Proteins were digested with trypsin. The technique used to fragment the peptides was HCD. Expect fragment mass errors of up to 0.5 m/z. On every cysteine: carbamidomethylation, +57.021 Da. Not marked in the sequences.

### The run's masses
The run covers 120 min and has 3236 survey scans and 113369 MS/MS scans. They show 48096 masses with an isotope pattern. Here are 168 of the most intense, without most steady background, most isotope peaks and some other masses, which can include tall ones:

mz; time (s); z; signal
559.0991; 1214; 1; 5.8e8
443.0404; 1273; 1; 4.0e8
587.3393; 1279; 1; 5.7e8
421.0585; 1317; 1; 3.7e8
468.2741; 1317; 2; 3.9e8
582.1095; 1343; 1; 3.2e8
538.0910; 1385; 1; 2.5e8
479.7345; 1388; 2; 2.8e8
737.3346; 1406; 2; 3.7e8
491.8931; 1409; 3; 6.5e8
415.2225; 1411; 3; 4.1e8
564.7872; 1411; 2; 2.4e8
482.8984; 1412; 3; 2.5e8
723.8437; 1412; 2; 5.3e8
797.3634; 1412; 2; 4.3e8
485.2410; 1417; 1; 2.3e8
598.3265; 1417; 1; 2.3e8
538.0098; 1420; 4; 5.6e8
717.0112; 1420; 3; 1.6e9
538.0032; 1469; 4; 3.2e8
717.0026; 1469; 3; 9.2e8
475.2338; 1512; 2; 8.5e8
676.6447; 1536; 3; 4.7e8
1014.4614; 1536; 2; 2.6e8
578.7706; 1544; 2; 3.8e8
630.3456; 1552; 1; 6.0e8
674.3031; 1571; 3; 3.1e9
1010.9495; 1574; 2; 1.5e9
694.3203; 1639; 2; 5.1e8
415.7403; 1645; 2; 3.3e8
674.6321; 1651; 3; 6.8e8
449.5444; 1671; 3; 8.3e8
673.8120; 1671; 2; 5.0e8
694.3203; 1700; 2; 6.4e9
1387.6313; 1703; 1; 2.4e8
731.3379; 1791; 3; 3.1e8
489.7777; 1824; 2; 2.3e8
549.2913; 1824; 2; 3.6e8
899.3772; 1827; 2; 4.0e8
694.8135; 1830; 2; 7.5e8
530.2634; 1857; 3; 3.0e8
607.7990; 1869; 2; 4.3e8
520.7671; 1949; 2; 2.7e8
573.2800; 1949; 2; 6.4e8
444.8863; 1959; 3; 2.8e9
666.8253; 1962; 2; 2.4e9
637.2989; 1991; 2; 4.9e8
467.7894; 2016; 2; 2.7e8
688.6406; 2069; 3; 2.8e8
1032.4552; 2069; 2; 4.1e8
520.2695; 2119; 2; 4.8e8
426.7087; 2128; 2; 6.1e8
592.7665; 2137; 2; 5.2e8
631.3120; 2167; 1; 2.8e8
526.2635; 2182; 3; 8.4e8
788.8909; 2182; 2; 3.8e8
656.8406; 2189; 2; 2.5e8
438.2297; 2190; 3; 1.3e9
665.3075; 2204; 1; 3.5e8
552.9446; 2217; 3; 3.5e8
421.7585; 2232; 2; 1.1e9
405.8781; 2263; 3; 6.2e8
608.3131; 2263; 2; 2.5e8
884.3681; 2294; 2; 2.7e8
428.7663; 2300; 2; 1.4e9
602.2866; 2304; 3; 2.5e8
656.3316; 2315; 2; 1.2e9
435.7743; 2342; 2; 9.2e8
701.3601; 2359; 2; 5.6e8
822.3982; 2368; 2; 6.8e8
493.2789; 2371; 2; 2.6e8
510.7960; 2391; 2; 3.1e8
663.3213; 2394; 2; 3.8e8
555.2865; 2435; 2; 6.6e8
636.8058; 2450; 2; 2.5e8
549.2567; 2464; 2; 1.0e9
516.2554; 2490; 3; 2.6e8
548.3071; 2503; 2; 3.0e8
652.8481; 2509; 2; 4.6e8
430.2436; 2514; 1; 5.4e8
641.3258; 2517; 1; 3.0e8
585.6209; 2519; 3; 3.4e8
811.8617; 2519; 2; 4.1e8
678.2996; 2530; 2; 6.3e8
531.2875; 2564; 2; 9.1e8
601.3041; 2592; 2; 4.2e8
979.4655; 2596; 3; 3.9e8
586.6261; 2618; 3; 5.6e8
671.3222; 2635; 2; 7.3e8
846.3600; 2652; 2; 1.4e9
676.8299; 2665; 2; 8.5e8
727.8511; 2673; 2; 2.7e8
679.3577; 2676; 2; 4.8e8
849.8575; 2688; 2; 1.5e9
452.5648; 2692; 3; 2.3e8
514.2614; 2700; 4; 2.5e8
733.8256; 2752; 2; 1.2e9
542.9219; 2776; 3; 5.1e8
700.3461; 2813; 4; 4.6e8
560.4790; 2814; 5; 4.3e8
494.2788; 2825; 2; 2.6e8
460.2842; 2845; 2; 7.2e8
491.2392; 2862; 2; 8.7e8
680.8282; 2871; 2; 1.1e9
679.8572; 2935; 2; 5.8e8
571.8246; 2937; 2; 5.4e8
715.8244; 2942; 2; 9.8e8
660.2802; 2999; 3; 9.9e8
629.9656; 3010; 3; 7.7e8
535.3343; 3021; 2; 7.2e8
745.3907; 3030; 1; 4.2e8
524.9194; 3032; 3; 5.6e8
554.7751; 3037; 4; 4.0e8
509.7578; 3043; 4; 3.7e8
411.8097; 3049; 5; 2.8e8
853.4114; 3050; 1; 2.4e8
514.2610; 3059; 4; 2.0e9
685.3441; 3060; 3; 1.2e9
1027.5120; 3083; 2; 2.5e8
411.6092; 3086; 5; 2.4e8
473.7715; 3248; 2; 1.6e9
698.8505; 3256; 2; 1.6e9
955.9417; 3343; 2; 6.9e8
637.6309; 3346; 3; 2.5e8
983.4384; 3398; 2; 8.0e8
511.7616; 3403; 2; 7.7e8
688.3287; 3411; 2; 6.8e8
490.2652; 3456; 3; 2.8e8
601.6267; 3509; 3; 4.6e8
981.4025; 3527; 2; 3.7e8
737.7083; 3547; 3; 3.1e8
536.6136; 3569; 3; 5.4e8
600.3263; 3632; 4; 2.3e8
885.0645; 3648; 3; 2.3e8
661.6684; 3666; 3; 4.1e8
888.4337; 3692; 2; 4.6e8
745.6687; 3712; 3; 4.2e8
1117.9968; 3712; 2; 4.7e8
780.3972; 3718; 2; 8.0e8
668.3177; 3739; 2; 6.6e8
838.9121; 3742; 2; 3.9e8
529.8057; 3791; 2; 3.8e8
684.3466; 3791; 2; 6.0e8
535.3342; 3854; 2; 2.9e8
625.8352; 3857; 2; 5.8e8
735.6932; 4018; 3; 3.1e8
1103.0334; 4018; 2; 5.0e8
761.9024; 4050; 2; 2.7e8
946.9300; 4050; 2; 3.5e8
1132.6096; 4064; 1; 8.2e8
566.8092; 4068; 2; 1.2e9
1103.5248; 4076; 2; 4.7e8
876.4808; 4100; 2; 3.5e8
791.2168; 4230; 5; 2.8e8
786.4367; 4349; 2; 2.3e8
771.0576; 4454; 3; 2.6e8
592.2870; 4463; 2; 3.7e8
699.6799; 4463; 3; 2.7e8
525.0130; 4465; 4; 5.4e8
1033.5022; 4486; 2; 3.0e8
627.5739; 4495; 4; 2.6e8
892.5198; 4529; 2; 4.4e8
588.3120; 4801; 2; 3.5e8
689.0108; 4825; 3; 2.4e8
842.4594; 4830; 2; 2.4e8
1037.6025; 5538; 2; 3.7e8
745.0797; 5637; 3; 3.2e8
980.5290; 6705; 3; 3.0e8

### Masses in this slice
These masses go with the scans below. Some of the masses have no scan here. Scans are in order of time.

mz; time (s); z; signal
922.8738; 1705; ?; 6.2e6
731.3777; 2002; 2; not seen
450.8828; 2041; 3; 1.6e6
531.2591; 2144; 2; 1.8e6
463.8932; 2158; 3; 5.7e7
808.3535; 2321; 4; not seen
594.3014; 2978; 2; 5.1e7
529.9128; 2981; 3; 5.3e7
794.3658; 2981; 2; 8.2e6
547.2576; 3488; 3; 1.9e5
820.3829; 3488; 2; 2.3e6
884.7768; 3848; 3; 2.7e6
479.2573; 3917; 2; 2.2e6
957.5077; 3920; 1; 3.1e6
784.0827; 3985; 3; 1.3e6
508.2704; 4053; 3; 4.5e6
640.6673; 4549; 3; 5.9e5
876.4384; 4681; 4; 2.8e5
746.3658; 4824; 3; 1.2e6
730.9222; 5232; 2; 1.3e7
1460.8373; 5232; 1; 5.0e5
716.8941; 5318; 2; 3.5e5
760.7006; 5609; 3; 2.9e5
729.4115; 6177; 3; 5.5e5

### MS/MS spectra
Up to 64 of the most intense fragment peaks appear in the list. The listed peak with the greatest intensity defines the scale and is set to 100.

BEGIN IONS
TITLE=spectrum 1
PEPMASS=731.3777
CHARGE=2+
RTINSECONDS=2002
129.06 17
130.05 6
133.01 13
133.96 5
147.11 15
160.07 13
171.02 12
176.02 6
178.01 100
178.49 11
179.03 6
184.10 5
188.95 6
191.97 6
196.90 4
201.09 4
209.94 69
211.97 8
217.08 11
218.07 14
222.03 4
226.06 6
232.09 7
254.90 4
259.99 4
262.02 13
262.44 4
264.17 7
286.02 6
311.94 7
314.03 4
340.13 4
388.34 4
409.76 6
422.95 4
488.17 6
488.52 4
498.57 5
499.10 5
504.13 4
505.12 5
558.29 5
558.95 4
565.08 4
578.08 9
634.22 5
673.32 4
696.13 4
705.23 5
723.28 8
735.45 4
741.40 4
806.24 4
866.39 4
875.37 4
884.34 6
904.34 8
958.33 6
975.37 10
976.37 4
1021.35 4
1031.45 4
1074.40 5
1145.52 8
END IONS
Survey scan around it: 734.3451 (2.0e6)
Leading candidate: NPQTHYYAVAVAK
Probability: 0.99
Fragment ions: 129.06: y1-H2O+, 147.11: y1+, 218.07: y2+, 975.37: b8+, 578.08: b5+, 211.97: b2+, 1145.52: b10+, 904.34: b7+, 723.28: b6-H2O+, 884.34: y8+, 958.33: b8-NH3+, 184.10: a2+, 1074.40: b9+, 558.29: y6+, 976.37: b8+ isotope, 340.13: b3+, 741.40: b6+, 201.09: y2-NH3+, 388.34: y4+, 866.39: y8-H2O+

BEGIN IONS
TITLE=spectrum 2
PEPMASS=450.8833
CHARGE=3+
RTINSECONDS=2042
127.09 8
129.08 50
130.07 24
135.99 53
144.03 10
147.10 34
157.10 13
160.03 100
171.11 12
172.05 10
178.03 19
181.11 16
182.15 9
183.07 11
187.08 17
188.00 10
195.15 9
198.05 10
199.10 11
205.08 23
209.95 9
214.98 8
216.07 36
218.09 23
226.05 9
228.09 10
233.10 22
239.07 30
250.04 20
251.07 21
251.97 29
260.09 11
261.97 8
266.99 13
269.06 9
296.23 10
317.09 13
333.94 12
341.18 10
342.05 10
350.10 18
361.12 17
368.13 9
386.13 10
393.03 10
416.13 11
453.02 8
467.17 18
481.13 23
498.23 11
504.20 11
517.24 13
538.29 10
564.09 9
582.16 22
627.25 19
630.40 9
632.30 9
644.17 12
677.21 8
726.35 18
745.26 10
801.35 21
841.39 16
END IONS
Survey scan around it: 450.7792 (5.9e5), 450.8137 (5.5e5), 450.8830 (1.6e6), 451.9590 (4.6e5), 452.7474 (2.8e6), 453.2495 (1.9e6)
Leading candidate: MTNYDVEHTIK
Probability: 0.98
Fragment ions: 135.99: imm(Y), 129.08: y1-H2O+, 147.10: y1+, 205.08: a2+, 233.10: b2+, 627.25: y5+, 726.35: y6+, 361.12: y3+, 841.39: y7+, 498.23: y4+, 260.09: y2+, 214.98: b2-H2O+

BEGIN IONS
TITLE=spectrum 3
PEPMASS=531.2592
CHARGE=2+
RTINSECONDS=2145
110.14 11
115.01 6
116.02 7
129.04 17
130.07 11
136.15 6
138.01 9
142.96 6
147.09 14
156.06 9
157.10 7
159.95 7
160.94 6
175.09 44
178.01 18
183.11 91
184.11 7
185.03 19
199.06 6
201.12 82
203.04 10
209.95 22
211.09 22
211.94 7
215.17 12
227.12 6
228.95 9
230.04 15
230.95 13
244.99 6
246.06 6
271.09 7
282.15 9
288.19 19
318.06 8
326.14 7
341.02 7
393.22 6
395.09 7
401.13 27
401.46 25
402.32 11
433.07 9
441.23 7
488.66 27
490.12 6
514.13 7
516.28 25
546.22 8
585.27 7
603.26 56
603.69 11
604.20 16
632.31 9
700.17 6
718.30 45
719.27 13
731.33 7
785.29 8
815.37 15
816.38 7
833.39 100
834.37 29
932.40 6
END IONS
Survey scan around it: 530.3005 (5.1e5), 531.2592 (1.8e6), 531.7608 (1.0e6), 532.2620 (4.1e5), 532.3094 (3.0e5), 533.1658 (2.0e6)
Leading candidate: EVDDSDLIR
Probability: 0.99
Fragment ions: 833.39: y7+, 201.12: a2+, 603.26: y5+, 718.30: y6+, 175.09: y1+, 834.37: y7+ isotope, 401.13: y3+, 516.28: y4+, 211.09: b2-H2O+, 288.19: y2+, 815.37: y7-H2O+, 719.27: y6+ isotope, 228.95: b2+, 546.22: b5+, 271.09: y2-NH3+, 326.14: b3-H2O+, 585.27: y5-H2O+, 441.23: b4-H2O+, 932.40: y8+

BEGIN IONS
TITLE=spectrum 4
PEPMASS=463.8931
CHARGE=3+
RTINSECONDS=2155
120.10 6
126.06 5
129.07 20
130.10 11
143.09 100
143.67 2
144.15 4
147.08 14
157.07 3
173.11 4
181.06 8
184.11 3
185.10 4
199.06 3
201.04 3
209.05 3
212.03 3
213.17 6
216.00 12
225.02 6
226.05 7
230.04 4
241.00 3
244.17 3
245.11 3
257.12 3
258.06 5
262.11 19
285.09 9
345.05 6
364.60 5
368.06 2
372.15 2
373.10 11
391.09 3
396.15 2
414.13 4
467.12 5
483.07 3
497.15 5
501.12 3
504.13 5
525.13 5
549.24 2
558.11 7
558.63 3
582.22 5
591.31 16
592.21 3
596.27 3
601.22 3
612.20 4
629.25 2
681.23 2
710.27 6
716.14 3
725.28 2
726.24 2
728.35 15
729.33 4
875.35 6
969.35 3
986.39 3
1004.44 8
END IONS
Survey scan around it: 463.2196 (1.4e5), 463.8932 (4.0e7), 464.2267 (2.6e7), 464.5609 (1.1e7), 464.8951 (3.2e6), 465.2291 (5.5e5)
Leading candidate: no reliable match

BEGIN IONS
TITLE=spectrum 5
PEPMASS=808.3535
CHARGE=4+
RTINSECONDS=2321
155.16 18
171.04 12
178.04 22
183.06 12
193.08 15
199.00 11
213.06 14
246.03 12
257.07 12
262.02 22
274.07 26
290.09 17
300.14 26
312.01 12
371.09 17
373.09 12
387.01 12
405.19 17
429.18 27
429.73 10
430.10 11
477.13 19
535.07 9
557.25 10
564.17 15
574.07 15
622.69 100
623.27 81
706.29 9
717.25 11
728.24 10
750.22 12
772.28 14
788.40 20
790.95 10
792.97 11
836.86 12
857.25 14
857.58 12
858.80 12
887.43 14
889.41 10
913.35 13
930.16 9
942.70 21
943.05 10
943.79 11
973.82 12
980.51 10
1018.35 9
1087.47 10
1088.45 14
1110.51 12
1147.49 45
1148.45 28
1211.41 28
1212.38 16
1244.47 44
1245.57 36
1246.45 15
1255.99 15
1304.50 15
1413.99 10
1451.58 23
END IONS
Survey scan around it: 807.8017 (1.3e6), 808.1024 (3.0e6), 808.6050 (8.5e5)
Leading candidate: ICEPGYSPSYKDDKHFGCSSYSVSSNEK with an M+2 precursor
Probability: 0.99
Fragment ions: 1211.41: y21++, 274.07: b2+, 1451.58: y13+, 477.13: y4+, 564.17: y5+, 1304.50: y12+, 913.35: y8+, 858.80: y15++, 973.82: y17++, 373.09: y3-NH3+, 750.22: y7+, 246.03: a2+, 1087.47: y10+, 889.41: b15++, 943.05: y25+++, 557.25: b5+

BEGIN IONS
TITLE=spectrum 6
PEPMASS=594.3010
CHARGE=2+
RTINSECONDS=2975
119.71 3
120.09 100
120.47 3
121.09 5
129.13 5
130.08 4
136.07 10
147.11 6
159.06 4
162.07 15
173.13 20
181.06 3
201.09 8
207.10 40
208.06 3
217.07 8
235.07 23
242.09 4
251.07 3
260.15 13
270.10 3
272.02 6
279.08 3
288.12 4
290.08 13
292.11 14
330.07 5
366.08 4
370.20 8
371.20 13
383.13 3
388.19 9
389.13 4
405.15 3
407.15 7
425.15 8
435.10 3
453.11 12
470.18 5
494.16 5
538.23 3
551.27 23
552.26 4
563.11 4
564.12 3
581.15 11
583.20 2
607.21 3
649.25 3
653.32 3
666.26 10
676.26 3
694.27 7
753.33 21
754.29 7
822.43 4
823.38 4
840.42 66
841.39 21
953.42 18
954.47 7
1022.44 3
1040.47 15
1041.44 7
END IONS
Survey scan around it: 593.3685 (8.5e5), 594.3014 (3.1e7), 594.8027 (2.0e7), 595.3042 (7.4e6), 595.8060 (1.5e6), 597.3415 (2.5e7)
Leading candidate: FSISSDYQLK
Probability: 0.99
Fragment ions: 840.42: y7+, 207.10: a2+, 235.07: b2+, 551.27: y4+, 753.33: y6+, 841.39: y7+ isotope, 953.42: y8+, 1040.47: y9+, 260.15: y2+, 371.20: y3-NH3+, 136.07: imm(Y), 666.26: y5+, 388.19: y3+, 217.07: b2-H2O+, 370.20: y3-H2O+, 954.47: y8+ isotope, 1041.44: b9+, 754.29: y6+ isotope, 407.15: a4+, 147.11: y1+, 129.13: y1-H2O+, 330.07: b3-H2O+, 822.43: y7-H2O+, 242.09: y2-H2O+, 552.26: y4+ isotope, 649.25: y5-NH3+, 435.10: b4+, 1022.44: y9-H2O+

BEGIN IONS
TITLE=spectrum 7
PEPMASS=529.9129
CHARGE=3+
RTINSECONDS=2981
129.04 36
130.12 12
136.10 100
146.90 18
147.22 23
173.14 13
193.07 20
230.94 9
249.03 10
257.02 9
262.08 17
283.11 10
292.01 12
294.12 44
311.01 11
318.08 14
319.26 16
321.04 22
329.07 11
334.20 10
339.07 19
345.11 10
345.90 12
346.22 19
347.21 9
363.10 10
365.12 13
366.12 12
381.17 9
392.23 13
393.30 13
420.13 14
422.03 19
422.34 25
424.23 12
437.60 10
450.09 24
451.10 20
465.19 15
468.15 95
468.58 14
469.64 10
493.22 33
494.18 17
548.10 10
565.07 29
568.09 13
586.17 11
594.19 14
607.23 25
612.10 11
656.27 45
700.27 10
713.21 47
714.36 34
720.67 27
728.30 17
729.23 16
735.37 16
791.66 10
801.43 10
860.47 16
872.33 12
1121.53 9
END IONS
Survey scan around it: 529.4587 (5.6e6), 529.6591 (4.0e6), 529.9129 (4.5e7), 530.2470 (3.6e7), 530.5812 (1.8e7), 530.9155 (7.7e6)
Leading candidate: SNHEPYFGYAGAFK
Probability: 0.99
Fragment ions: 136.10: imm(Y), 468.15: b4+, 713.21: y7+, 656.27: y6+, 294.12: y2+, 129.04: y1-H2O+, 493.22: y5+, 565.07: b5+, 422.34: y4+, 450.09: b4-H2O+, 147.22: y1+, 321.04: b3-H2O+, 339.07: b3+, 728.30: b6+, 860.47: y8+, 365.12: y3+, 612.10: b11++, 311.01: a3+, 283.11: b5++, 548.10: b9++ or b5-NH3+

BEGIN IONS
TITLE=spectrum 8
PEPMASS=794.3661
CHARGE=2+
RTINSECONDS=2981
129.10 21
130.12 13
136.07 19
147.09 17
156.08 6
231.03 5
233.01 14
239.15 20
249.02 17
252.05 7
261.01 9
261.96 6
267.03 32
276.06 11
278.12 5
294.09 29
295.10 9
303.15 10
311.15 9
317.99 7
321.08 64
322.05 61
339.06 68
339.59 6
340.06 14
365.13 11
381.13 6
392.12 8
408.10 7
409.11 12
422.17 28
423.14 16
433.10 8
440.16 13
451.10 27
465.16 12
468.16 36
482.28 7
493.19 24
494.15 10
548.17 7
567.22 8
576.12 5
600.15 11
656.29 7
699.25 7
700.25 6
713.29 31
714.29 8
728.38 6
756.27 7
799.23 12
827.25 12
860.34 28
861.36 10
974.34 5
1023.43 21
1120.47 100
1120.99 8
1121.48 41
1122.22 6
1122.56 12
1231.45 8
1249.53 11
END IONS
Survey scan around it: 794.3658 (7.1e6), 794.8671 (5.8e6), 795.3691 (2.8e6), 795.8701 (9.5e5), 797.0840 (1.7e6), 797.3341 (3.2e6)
Same neutral mass as scan 7, at another charge and at about the same time. Shared peaks include scan 7's y1+, y2+, y3+, y4+, y5+, y6+, y7+ and y8+.
Leading candidate: SNHEPYFGYAGAFK
Probability: 0.99
Fragment ions: 1120.47: y10+, 339.06: b3+, 321.08: b3-H2O+, 468.16: b4+, 713.29: y7+, 294.09: y2+, 422.17: y4+, 860.34: y8+, 451.10: b4-NH3+, 493.19: y5+, 1023.43: y9+, 129.10: y1-H2O+, 136.07: imm(Y), 147.09: y1+, 440.16: a4+, 276.06: y2-H2O+, 365.13: y3+, 1249.53: y11+, 861.36: y8+ isotope, 494.15: y5+ isotope, 311.15: a3+, 1231.45: y11-H2O+, 714.29: y7+ isotope, 548.17: b5-NH3+, 656.29: y6+, 728.38: b6+

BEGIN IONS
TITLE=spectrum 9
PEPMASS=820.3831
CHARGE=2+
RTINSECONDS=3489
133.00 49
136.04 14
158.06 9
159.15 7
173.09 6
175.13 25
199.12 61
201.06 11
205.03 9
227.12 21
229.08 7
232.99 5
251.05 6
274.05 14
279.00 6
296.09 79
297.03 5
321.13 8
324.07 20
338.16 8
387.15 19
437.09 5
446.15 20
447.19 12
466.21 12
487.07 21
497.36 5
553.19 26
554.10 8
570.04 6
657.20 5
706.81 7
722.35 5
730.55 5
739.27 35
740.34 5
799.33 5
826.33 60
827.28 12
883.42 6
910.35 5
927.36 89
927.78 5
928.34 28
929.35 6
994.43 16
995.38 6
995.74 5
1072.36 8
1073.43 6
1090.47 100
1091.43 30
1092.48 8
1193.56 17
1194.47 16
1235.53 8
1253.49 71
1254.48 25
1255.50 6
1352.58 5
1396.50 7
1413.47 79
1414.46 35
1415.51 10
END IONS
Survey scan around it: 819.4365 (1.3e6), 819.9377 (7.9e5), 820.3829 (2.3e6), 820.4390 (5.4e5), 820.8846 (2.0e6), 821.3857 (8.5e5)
Leading candidate: LICYYTSWSQYR
Probability: 0.99
Fragment ions: 1090.47: y8+, 927.36: y7+, 1413.47: y10+, 1253.49: y9+, 199.12: a2+, 826.33: y6+, 1414.46: y10+ isotope, 739.27: y5+, 1091.43: y8+ isotope, 553.19: y4+, 1254.48: y9+ isotope, 175.13: y1+, 227.12: b2+, 387.15: b3+, 136.04: imm(Y), 466.21: y3+, 827.28: y6+ isotope, 158.06: y1-NH3+, 554.10: y4+ isotope, 321.13: y2-NH3+, 338.16: y2+, 1235.53: y9-H2O+, 1072.36: y8-H2O+, 1396.50: y10-NH3+, 883.42: b7-H2O+, 722.35: y5-NH3+, 910.35: y7-NH3+, 740.34: y5+ isotope

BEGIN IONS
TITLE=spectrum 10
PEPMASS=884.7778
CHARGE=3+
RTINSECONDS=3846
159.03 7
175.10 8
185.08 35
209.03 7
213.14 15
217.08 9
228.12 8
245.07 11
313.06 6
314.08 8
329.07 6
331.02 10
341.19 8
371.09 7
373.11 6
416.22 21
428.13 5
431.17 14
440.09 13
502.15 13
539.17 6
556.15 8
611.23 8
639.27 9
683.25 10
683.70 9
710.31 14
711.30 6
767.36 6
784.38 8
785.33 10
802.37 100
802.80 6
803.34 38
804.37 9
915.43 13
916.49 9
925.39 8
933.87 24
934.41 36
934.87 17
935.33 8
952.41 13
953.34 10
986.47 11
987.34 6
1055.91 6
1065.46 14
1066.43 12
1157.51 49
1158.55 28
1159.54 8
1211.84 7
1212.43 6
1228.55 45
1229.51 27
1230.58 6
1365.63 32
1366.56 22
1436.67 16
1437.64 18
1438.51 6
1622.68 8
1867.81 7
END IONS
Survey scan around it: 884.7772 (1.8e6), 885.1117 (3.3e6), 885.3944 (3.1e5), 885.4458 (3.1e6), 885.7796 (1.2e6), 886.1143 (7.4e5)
Leading candidate: LVQSDGSVPFWAHAGNAIPSSDQIR
Probability: 0.99
Fragment ions: 802.37: y7+, 1157.51: y11+, 1228.55: y12+, 934.41: y17++, 185.08: a2+, 1365.63: y13+, 1158.55: y11+ isotope, 1229.51: y12+ isotope, 1366.56: y13+ isotope, 416.22: y3+, 1437.64: y14+ isotope, 1436.67: y14+, 213.14: b2+, 710.31: y14-NH3++ or y14-H2O++, 915.43: y8+, 986.47: y9+, 785.33: y7-NH3+, 683.25: y13++, 916.49: y8+ isotope, 341.19: b3+, 175.10: y1+, 1622.68: y15+, 784.38: y7-H2O+, 159.03: imm(W), 209.03: y3++, 313.06: a3+, 987.34: y9+ isotope, 1055.91: y20++, 802.80: y15-H2O++, 428.13: b4+

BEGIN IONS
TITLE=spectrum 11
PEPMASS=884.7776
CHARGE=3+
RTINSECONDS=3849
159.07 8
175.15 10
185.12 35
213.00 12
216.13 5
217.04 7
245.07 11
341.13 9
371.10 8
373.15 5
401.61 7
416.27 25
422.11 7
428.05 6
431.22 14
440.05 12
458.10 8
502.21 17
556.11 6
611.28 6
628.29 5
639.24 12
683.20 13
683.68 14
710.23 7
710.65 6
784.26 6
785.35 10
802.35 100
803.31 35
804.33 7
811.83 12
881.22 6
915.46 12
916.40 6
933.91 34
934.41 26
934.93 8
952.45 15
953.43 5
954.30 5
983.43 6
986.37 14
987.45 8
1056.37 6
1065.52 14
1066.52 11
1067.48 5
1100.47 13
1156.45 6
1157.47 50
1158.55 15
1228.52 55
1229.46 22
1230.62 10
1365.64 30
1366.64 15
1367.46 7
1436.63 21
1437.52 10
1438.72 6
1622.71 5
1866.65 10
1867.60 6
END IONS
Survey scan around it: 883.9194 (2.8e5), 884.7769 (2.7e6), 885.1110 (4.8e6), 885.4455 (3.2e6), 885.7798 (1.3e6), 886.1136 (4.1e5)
The same precursor as scan 10 and at about the same time. Recurring here: scan 10's y8+, y9+, y11+, y12+, y13+, y13++, y14+ and y15+.
Leading candidate: LVQSDGSVPFWAHAGNAIPSSDQIR
Probability: 0.99
Fragment ions: 802.35: y7+, 1228.52: y12+, 1157.47: y11+, 185.12: a2+, 803.31: y7+ isotope, 933.91: y17++, 1365.64: y13+, 416.27: y3+, 1229.46: y12+ isotope, 1436.63: y14+, 1158.55: y11+ isotope, 1366.64: y13+ isotope, 986.37: y9+, 683.68: y13++, 1100.47: y10+, 213.00: b2+, 811.83: y15++, 915.46: y8+, 175.15: y1+, 1437.52: y14+ isotope, 785.35: y7-NH3+, 341.13: b3+, 458.10: y8++, 159.07: imm(W), 987.45: y9+ isotope, 401.61: y7++, 916.40: y8+ isotope, 784.26: y7-H2O+, 428.05: b4+, 1156.45: y22++, 983.43: y18++, 1622.71: y15+

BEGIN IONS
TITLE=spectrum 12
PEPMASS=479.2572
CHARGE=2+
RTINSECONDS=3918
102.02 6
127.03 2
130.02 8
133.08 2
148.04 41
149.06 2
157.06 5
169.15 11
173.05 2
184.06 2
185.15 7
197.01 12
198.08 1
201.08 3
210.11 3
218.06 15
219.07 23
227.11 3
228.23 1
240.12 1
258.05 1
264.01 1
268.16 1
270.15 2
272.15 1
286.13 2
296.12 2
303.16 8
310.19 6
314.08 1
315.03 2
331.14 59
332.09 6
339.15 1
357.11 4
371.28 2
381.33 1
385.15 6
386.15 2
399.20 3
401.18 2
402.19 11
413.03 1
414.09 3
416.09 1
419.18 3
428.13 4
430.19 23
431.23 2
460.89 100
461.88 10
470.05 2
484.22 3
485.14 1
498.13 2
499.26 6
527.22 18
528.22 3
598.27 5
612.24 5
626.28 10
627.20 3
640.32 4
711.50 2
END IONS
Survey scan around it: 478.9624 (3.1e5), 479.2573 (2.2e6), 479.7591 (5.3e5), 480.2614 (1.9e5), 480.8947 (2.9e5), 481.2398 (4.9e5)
Leading candidate: CGLVPVLAE
Probability: 0.99
Fragment ions: 331.14: b3+, 148.04: y1+, 430.19: b4+, 219.07: y2+, 527.22: b5+, 218.06: b2+, 402.19: a4+, 626.28: b6+, 130.02: y1-H2O+, 303.16: a3+, 499.26: a5+, 201.08: y2-H2O+, 627.20: b6+ isotope, 133.08: a1+

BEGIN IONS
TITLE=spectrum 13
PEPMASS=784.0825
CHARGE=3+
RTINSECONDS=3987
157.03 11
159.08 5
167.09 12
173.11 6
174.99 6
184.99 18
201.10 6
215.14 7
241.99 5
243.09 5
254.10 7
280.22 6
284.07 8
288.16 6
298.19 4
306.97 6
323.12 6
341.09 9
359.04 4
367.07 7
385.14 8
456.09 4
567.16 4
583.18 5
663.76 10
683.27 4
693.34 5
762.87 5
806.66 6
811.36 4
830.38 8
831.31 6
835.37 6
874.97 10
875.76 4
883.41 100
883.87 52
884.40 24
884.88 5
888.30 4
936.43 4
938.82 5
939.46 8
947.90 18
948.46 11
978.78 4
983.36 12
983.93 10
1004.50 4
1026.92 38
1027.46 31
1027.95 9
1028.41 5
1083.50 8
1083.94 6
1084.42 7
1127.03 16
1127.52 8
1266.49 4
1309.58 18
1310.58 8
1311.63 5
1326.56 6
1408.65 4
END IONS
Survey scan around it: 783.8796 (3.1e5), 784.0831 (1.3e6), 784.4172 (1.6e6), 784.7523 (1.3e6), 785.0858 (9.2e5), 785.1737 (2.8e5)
Leading candidate: PSISAEPGSVVPWGRPVSIVCR
Probability: 0.99
Fragment ions: 883.41: y16++, 1026.92: y19++, 1309.58: y11-NH3+, 184.99: b2+, 947.90: y17++, 1127.03: y21++, 983.36: y18++, 167.09: b2-H2O+, 157.03: a2+ or y1-H2O+, 874.97: y16-NH3++ or y16-H2O++, 663.76: y11++, 939.46: y17-NH3++ or y17-H2O++, 830.38: y7+, 1083.50: y20++, 1310.58: y11-NH3+ isotope, 385.14: b4+, 806.66: y14++, 280.22: b3-H2O+, 1326.56: y11+, 174.99: y1+, 762.87: y13++, 159.08: imm(W), 1408.65: y12-NH3+, 298.19: b3+, 567.16: b6-H2O+, 456.09: b5+

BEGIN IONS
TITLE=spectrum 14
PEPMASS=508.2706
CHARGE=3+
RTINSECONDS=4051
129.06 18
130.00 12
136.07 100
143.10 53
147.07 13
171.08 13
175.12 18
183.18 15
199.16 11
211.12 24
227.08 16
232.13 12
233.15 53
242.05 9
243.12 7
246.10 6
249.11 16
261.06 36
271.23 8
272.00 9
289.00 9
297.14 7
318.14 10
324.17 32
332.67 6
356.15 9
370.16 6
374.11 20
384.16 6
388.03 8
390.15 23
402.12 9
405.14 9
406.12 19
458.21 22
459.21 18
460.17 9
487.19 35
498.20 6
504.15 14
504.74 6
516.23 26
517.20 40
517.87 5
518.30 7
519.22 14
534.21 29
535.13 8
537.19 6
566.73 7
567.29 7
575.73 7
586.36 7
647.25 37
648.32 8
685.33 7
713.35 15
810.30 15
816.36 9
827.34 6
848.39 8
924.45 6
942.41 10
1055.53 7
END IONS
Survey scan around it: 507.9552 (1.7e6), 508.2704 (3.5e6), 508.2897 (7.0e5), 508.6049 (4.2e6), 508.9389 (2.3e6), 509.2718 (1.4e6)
Leading candidate: YPILPEYLQCVK
Probability: 0.99
Fragment ions: 136.07: imm(Y), 233.15: a2+, 517.20: y4-NH3+, 647.25: y5+, 261.06: b2+, 487.19: b4+, 324.17: y5++, 534.21: y4+, 516.23: y4-H2O+, 374.11: b3+, 406.12: y3+, 129.06: y1-H2O+, 713.35: b6+, 810.30: y6+, 519.22: y8++, 147.07: y1+, 356.15: b3-H2O+, 648.32: y5+ isotope, 535.13: y4+ isotope, 388.03: y3-H2O+, 575.73: y9++, 246.10: y2+

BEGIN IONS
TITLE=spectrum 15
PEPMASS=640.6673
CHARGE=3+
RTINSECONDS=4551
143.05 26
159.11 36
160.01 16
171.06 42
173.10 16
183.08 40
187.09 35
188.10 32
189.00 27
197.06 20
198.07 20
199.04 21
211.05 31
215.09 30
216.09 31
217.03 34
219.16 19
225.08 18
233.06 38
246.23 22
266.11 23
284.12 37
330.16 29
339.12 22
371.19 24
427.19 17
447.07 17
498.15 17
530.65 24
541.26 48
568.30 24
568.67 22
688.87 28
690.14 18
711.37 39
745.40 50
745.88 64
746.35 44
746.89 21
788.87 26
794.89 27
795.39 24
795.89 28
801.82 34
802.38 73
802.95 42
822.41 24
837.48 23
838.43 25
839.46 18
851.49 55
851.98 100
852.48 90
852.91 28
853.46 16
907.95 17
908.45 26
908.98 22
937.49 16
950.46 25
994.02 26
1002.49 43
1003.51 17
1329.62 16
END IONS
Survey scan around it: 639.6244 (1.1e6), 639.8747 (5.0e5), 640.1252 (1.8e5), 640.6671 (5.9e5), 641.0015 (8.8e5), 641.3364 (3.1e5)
Leading candidate: NTEFVVDLYQAVGLSHK
Probability: 0.99
Fragment ions: 541.26: y5+, 1002.49: y9+, 711.37: y7+, 284.12: y2+, 216.09: b2+, 788.87: y14++, 371.19: y3+, 822.41: y8-NH3+, 266.11: y2-H2O+, 199.04: b2-NH3+, 1003.51: y9+ isotope, 1329.62: y12+

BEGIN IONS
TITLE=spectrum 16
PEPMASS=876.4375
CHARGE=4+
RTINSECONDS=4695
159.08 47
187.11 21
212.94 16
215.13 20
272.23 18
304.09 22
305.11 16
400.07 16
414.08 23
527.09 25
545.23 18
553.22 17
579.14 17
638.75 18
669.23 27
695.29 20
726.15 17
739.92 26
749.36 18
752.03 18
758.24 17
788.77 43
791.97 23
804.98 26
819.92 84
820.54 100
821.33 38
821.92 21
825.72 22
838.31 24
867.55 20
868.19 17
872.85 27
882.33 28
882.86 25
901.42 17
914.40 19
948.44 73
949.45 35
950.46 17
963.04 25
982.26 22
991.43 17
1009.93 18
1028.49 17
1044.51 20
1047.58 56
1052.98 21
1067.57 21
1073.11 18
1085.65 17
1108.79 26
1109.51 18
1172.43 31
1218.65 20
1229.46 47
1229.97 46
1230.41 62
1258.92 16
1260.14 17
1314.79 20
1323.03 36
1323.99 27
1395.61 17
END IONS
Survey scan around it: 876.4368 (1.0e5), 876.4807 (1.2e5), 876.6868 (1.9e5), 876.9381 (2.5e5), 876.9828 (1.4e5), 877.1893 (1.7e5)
Leading candidate: unassigned

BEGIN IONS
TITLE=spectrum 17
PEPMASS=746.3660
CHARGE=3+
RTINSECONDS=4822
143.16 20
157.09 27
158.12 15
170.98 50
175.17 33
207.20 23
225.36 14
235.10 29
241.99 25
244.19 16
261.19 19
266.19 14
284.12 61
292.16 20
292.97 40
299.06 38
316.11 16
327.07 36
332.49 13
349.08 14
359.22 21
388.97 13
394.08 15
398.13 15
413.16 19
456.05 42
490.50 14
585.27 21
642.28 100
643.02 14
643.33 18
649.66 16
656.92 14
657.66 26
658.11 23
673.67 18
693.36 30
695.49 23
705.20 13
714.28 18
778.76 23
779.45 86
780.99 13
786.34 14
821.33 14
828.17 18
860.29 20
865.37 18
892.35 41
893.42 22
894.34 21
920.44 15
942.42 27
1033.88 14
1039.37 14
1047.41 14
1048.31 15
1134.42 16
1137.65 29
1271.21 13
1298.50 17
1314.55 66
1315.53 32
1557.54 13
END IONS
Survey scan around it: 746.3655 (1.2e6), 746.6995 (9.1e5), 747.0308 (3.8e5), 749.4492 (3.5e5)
Leading candidate: GILAYYEICDFLHGATTHR
Probability: 0.99
Fragment ions: 642.28: y6+, 779.45: y7+, 1314.55: y11+, 284.12: b3+, 170.98: b2+, 892.35: y8+, 292.97: y5++, 175.17: y1+, 1315.53: y11+ isotope, 942.42: y15++, 157.09: y1-H2O+ or y2++, 657.66: y11++, 778.76: y13++, 207.20: y3++, 893.42: y8+ isotope, 585.27: y5+, 143.16: a2+, 860.29: y14++, 413.16: y3+, 673.67: b11++, 714.28: y12++, 1039.37: y9+, 266.19: b3-H2O+, 1033.88: y17++

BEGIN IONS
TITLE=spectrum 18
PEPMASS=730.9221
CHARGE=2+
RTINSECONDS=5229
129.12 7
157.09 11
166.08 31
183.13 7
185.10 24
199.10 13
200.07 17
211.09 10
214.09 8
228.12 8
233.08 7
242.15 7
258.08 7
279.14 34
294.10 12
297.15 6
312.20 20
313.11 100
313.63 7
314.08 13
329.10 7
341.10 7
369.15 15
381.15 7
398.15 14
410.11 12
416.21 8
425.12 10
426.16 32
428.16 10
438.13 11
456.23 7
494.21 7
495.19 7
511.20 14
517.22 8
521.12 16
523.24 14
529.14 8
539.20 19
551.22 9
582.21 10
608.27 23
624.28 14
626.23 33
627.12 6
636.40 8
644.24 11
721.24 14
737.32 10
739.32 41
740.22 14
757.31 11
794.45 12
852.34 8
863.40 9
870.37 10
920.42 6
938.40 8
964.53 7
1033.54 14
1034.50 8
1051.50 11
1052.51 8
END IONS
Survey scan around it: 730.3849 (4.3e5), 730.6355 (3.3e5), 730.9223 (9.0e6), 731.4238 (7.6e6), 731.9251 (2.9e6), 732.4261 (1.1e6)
Leading candidate: IAQLPLTGSTSIIF
Probability: 0.99
Fragment ions: 313.11: b3+, 279.14: y2+, 426.16: b4+, 166.08: y1+, 185.10: b2+, 523.24: b5+, 398.15: a4+, 794.45: b8+, 1051.50: b11-H2O+, 157.09: a2+, 737.32: b7+, 863.40: b9-H2O+, 938.40: y9+, 636.40: b6+, 964.53: b10-H2O+, 920.42: y9-H2O+

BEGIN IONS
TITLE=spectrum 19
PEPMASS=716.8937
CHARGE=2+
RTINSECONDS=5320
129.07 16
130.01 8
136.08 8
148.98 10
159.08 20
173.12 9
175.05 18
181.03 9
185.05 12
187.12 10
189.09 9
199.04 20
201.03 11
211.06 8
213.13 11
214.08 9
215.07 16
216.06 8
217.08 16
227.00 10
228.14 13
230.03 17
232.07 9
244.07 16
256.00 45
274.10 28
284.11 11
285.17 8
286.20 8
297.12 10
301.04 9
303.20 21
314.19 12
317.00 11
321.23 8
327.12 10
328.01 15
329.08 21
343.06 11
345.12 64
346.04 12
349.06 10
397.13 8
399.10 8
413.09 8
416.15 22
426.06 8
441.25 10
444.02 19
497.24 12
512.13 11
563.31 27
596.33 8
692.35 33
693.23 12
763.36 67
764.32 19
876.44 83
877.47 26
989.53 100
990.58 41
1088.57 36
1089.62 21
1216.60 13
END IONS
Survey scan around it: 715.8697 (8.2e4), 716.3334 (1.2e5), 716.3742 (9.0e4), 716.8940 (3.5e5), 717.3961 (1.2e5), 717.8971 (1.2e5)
Leading candidate: DTGAVLLAEFLAGR
Probability: 0.99
Fragment ions: 989.53: y9+, 876.44: y8+, 763.36: y7+, 345.12: b4+, 256.00: b3-H2O+, 990.58: y9+ isotope, 1088.57: y10+, 692.35: y6+, 274.10: b3+, 563.31: y5+, 877.47: y8+ isotope, 416.15: y4+ or a5+, 303.20: y3+, 1089.62: y10+ isotope, 199.04: b2-H2O+, 444.02: b5+, 764.32: y7+ isotope, 175.05: y1+, 215.07: y2-NH3+, 217.08: b2+, 1216.60: y12+, 693.23: y6+ isotope, 327.12: b4-H2O+, 232.07: y2+, 189.09: a2+, 426.06: b5-H2O+, 286.20: y3-NH3+

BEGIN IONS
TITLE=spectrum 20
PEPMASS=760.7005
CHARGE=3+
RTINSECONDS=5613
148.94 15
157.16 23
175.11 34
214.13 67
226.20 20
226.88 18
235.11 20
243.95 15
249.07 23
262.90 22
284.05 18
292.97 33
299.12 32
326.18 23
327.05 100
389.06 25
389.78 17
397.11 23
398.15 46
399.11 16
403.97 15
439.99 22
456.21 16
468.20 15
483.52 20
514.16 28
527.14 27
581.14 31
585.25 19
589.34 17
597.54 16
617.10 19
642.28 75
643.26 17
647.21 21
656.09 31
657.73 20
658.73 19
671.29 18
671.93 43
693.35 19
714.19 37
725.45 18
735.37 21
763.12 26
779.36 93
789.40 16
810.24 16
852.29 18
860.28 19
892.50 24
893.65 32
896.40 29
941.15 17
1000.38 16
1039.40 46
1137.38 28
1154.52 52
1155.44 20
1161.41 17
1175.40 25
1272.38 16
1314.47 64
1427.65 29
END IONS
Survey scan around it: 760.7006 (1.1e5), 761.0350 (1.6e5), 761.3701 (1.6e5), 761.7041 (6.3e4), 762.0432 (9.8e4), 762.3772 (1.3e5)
Against scan 17, this peptide measures about 43.00 Da heavier. Recurring here: that scan's y6+, y7+, y8+, y9+, y11+, y11++, y12++ and y14++. Moved by the same mass: that scan's b2+ to 214.13, b3+ to 327.05.
Leading candidate: [+43.0058]-GILAYYEICDFLHGATTHR
Probability: 0.85
Also possible: other (0.15)
Fragment ions: 327.05: b3+, 779.36: y7+, 642.28: y6+, 214.13: b2+, 1314.47: y11+, 1154.52: y10+, 398.15: b4+, 1039.40: y9+, 714.19: y12++, 175.11: y1+, 299.12: a3+, 1427.65: y12+, 514.16: y4+, 892.50: y8+, 657.73: y11++, 1155.44: y10+ isotope, 585.25: y5+, 860.28: y14++, 643.26: y6+ isotope, 399.11: b4+ isotope

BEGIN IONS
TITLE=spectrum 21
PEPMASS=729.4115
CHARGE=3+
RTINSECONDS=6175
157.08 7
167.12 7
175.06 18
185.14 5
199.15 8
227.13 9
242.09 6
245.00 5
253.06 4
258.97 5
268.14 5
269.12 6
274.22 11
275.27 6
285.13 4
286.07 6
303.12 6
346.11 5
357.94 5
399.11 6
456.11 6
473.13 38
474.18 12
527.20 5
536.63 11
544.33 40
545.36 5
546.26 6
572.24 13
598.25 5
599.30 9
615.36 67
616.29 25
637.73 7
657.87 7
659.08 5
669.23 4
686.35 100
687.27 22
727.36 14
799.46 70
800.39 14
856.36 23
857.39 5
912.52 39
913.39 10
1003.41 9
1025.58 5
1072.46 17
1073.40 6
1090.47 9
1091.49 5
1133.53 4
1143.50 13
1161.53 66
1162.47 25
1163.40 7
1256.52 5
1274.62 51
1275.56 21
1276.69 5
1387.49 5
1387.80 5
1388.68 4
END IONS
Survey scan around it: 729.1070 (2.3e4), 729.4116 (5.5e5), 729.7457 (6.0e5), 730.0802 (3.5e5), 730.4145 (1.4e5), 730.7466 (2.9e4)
Leading candidate: KLDELQEFSAIILAAAGLQR
Probability: 0.99
Fragment ions: 686.35: y7+, 799.46: y8+, 615.36: y6+, 1161.53: b10+, 1274.62: b11+, 544.33: y5+, 912.52: y9+, 473.13: y4+, 1162.47: b10+ isotope, 616.29: y6+ isotope, 856.36: b7+, 687.27: y7+ isotope, 1275.56: b11+ isotope, 175.06: y1+, 1072.46: b9-H2O+, 800.39: y8+ isotope, 727.36: b6+, 1143.50: b10-H2O+, 572.24: b10-H2O++, 474.18: y4+ isotope, 913.39: y9+ isotope, 599.30: b5+, 1003.41: b8+, 1090.47: b9+, 157.08: y1-H2O+, 637.73: b11++, 286.07: y2-NH3+, 303.12: y2+, 242.09: b2+, 399.11: y3-NH3+, 1387.80: b12+, 527.20: y5-NH3+, 598.25: y6-NH3+, 545.36: y5+ isotope, 1256.52: b11-H2O+, 1025.58: y10+, 1091.49: b9+ isotope, 1388.68: b12+ isotope, 669.23: y7-NH3+, 285.13: y2-H2O+

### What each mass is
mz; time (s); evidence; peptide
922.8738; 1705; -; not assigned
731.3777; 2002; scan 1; NPQTHYYAVAVAK
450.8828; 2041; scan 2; MTNYDVEHTIK
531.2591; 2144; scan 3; EVDDSDLIR
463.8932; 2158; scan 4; not assigned
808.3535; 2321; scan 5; ICEPGYSPSYKDDKHFGCSSYSVSSNEK with an M+2 precursor
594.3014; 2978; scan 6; FSISSDYQLK
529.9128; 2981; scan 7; SNHEPYFGYAGAFK
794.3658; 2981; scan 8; SNHEPYFGYAGAFK
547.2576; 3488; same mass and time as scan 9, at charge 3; LICYYTSWSQYR
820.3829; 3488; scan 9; LICYYTSWSQYR
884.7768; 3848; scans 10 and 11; LVQSDGSVPFWAHAGNAIPSSDQIR
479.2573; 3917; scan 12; CGLVPVLAE
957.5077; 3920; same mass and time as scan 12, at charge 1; CGLVPVLAE
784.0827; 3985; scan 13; PSISAEPGSVVPWGRPVSIVCR
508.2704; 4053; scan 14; YPILPEYLQCVK
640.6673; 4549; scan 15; NTEFVVDLYQAVGLSHK
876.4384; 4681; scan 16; not assigned
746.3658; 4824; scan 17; GILAYYEICDFLHGATTHR
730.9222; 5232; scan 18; IAQLPLTGSTSIIF
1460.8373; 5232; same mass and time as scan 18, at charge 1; IAQLPLTGSTSIIF
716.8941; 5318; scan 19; DTGAVLLAEFLAGR
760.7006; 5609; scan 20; [+43.0058]-GILAYYEICDFLHGATTHR
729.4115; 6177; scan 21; KLDELQEFSAIILAAAGLQR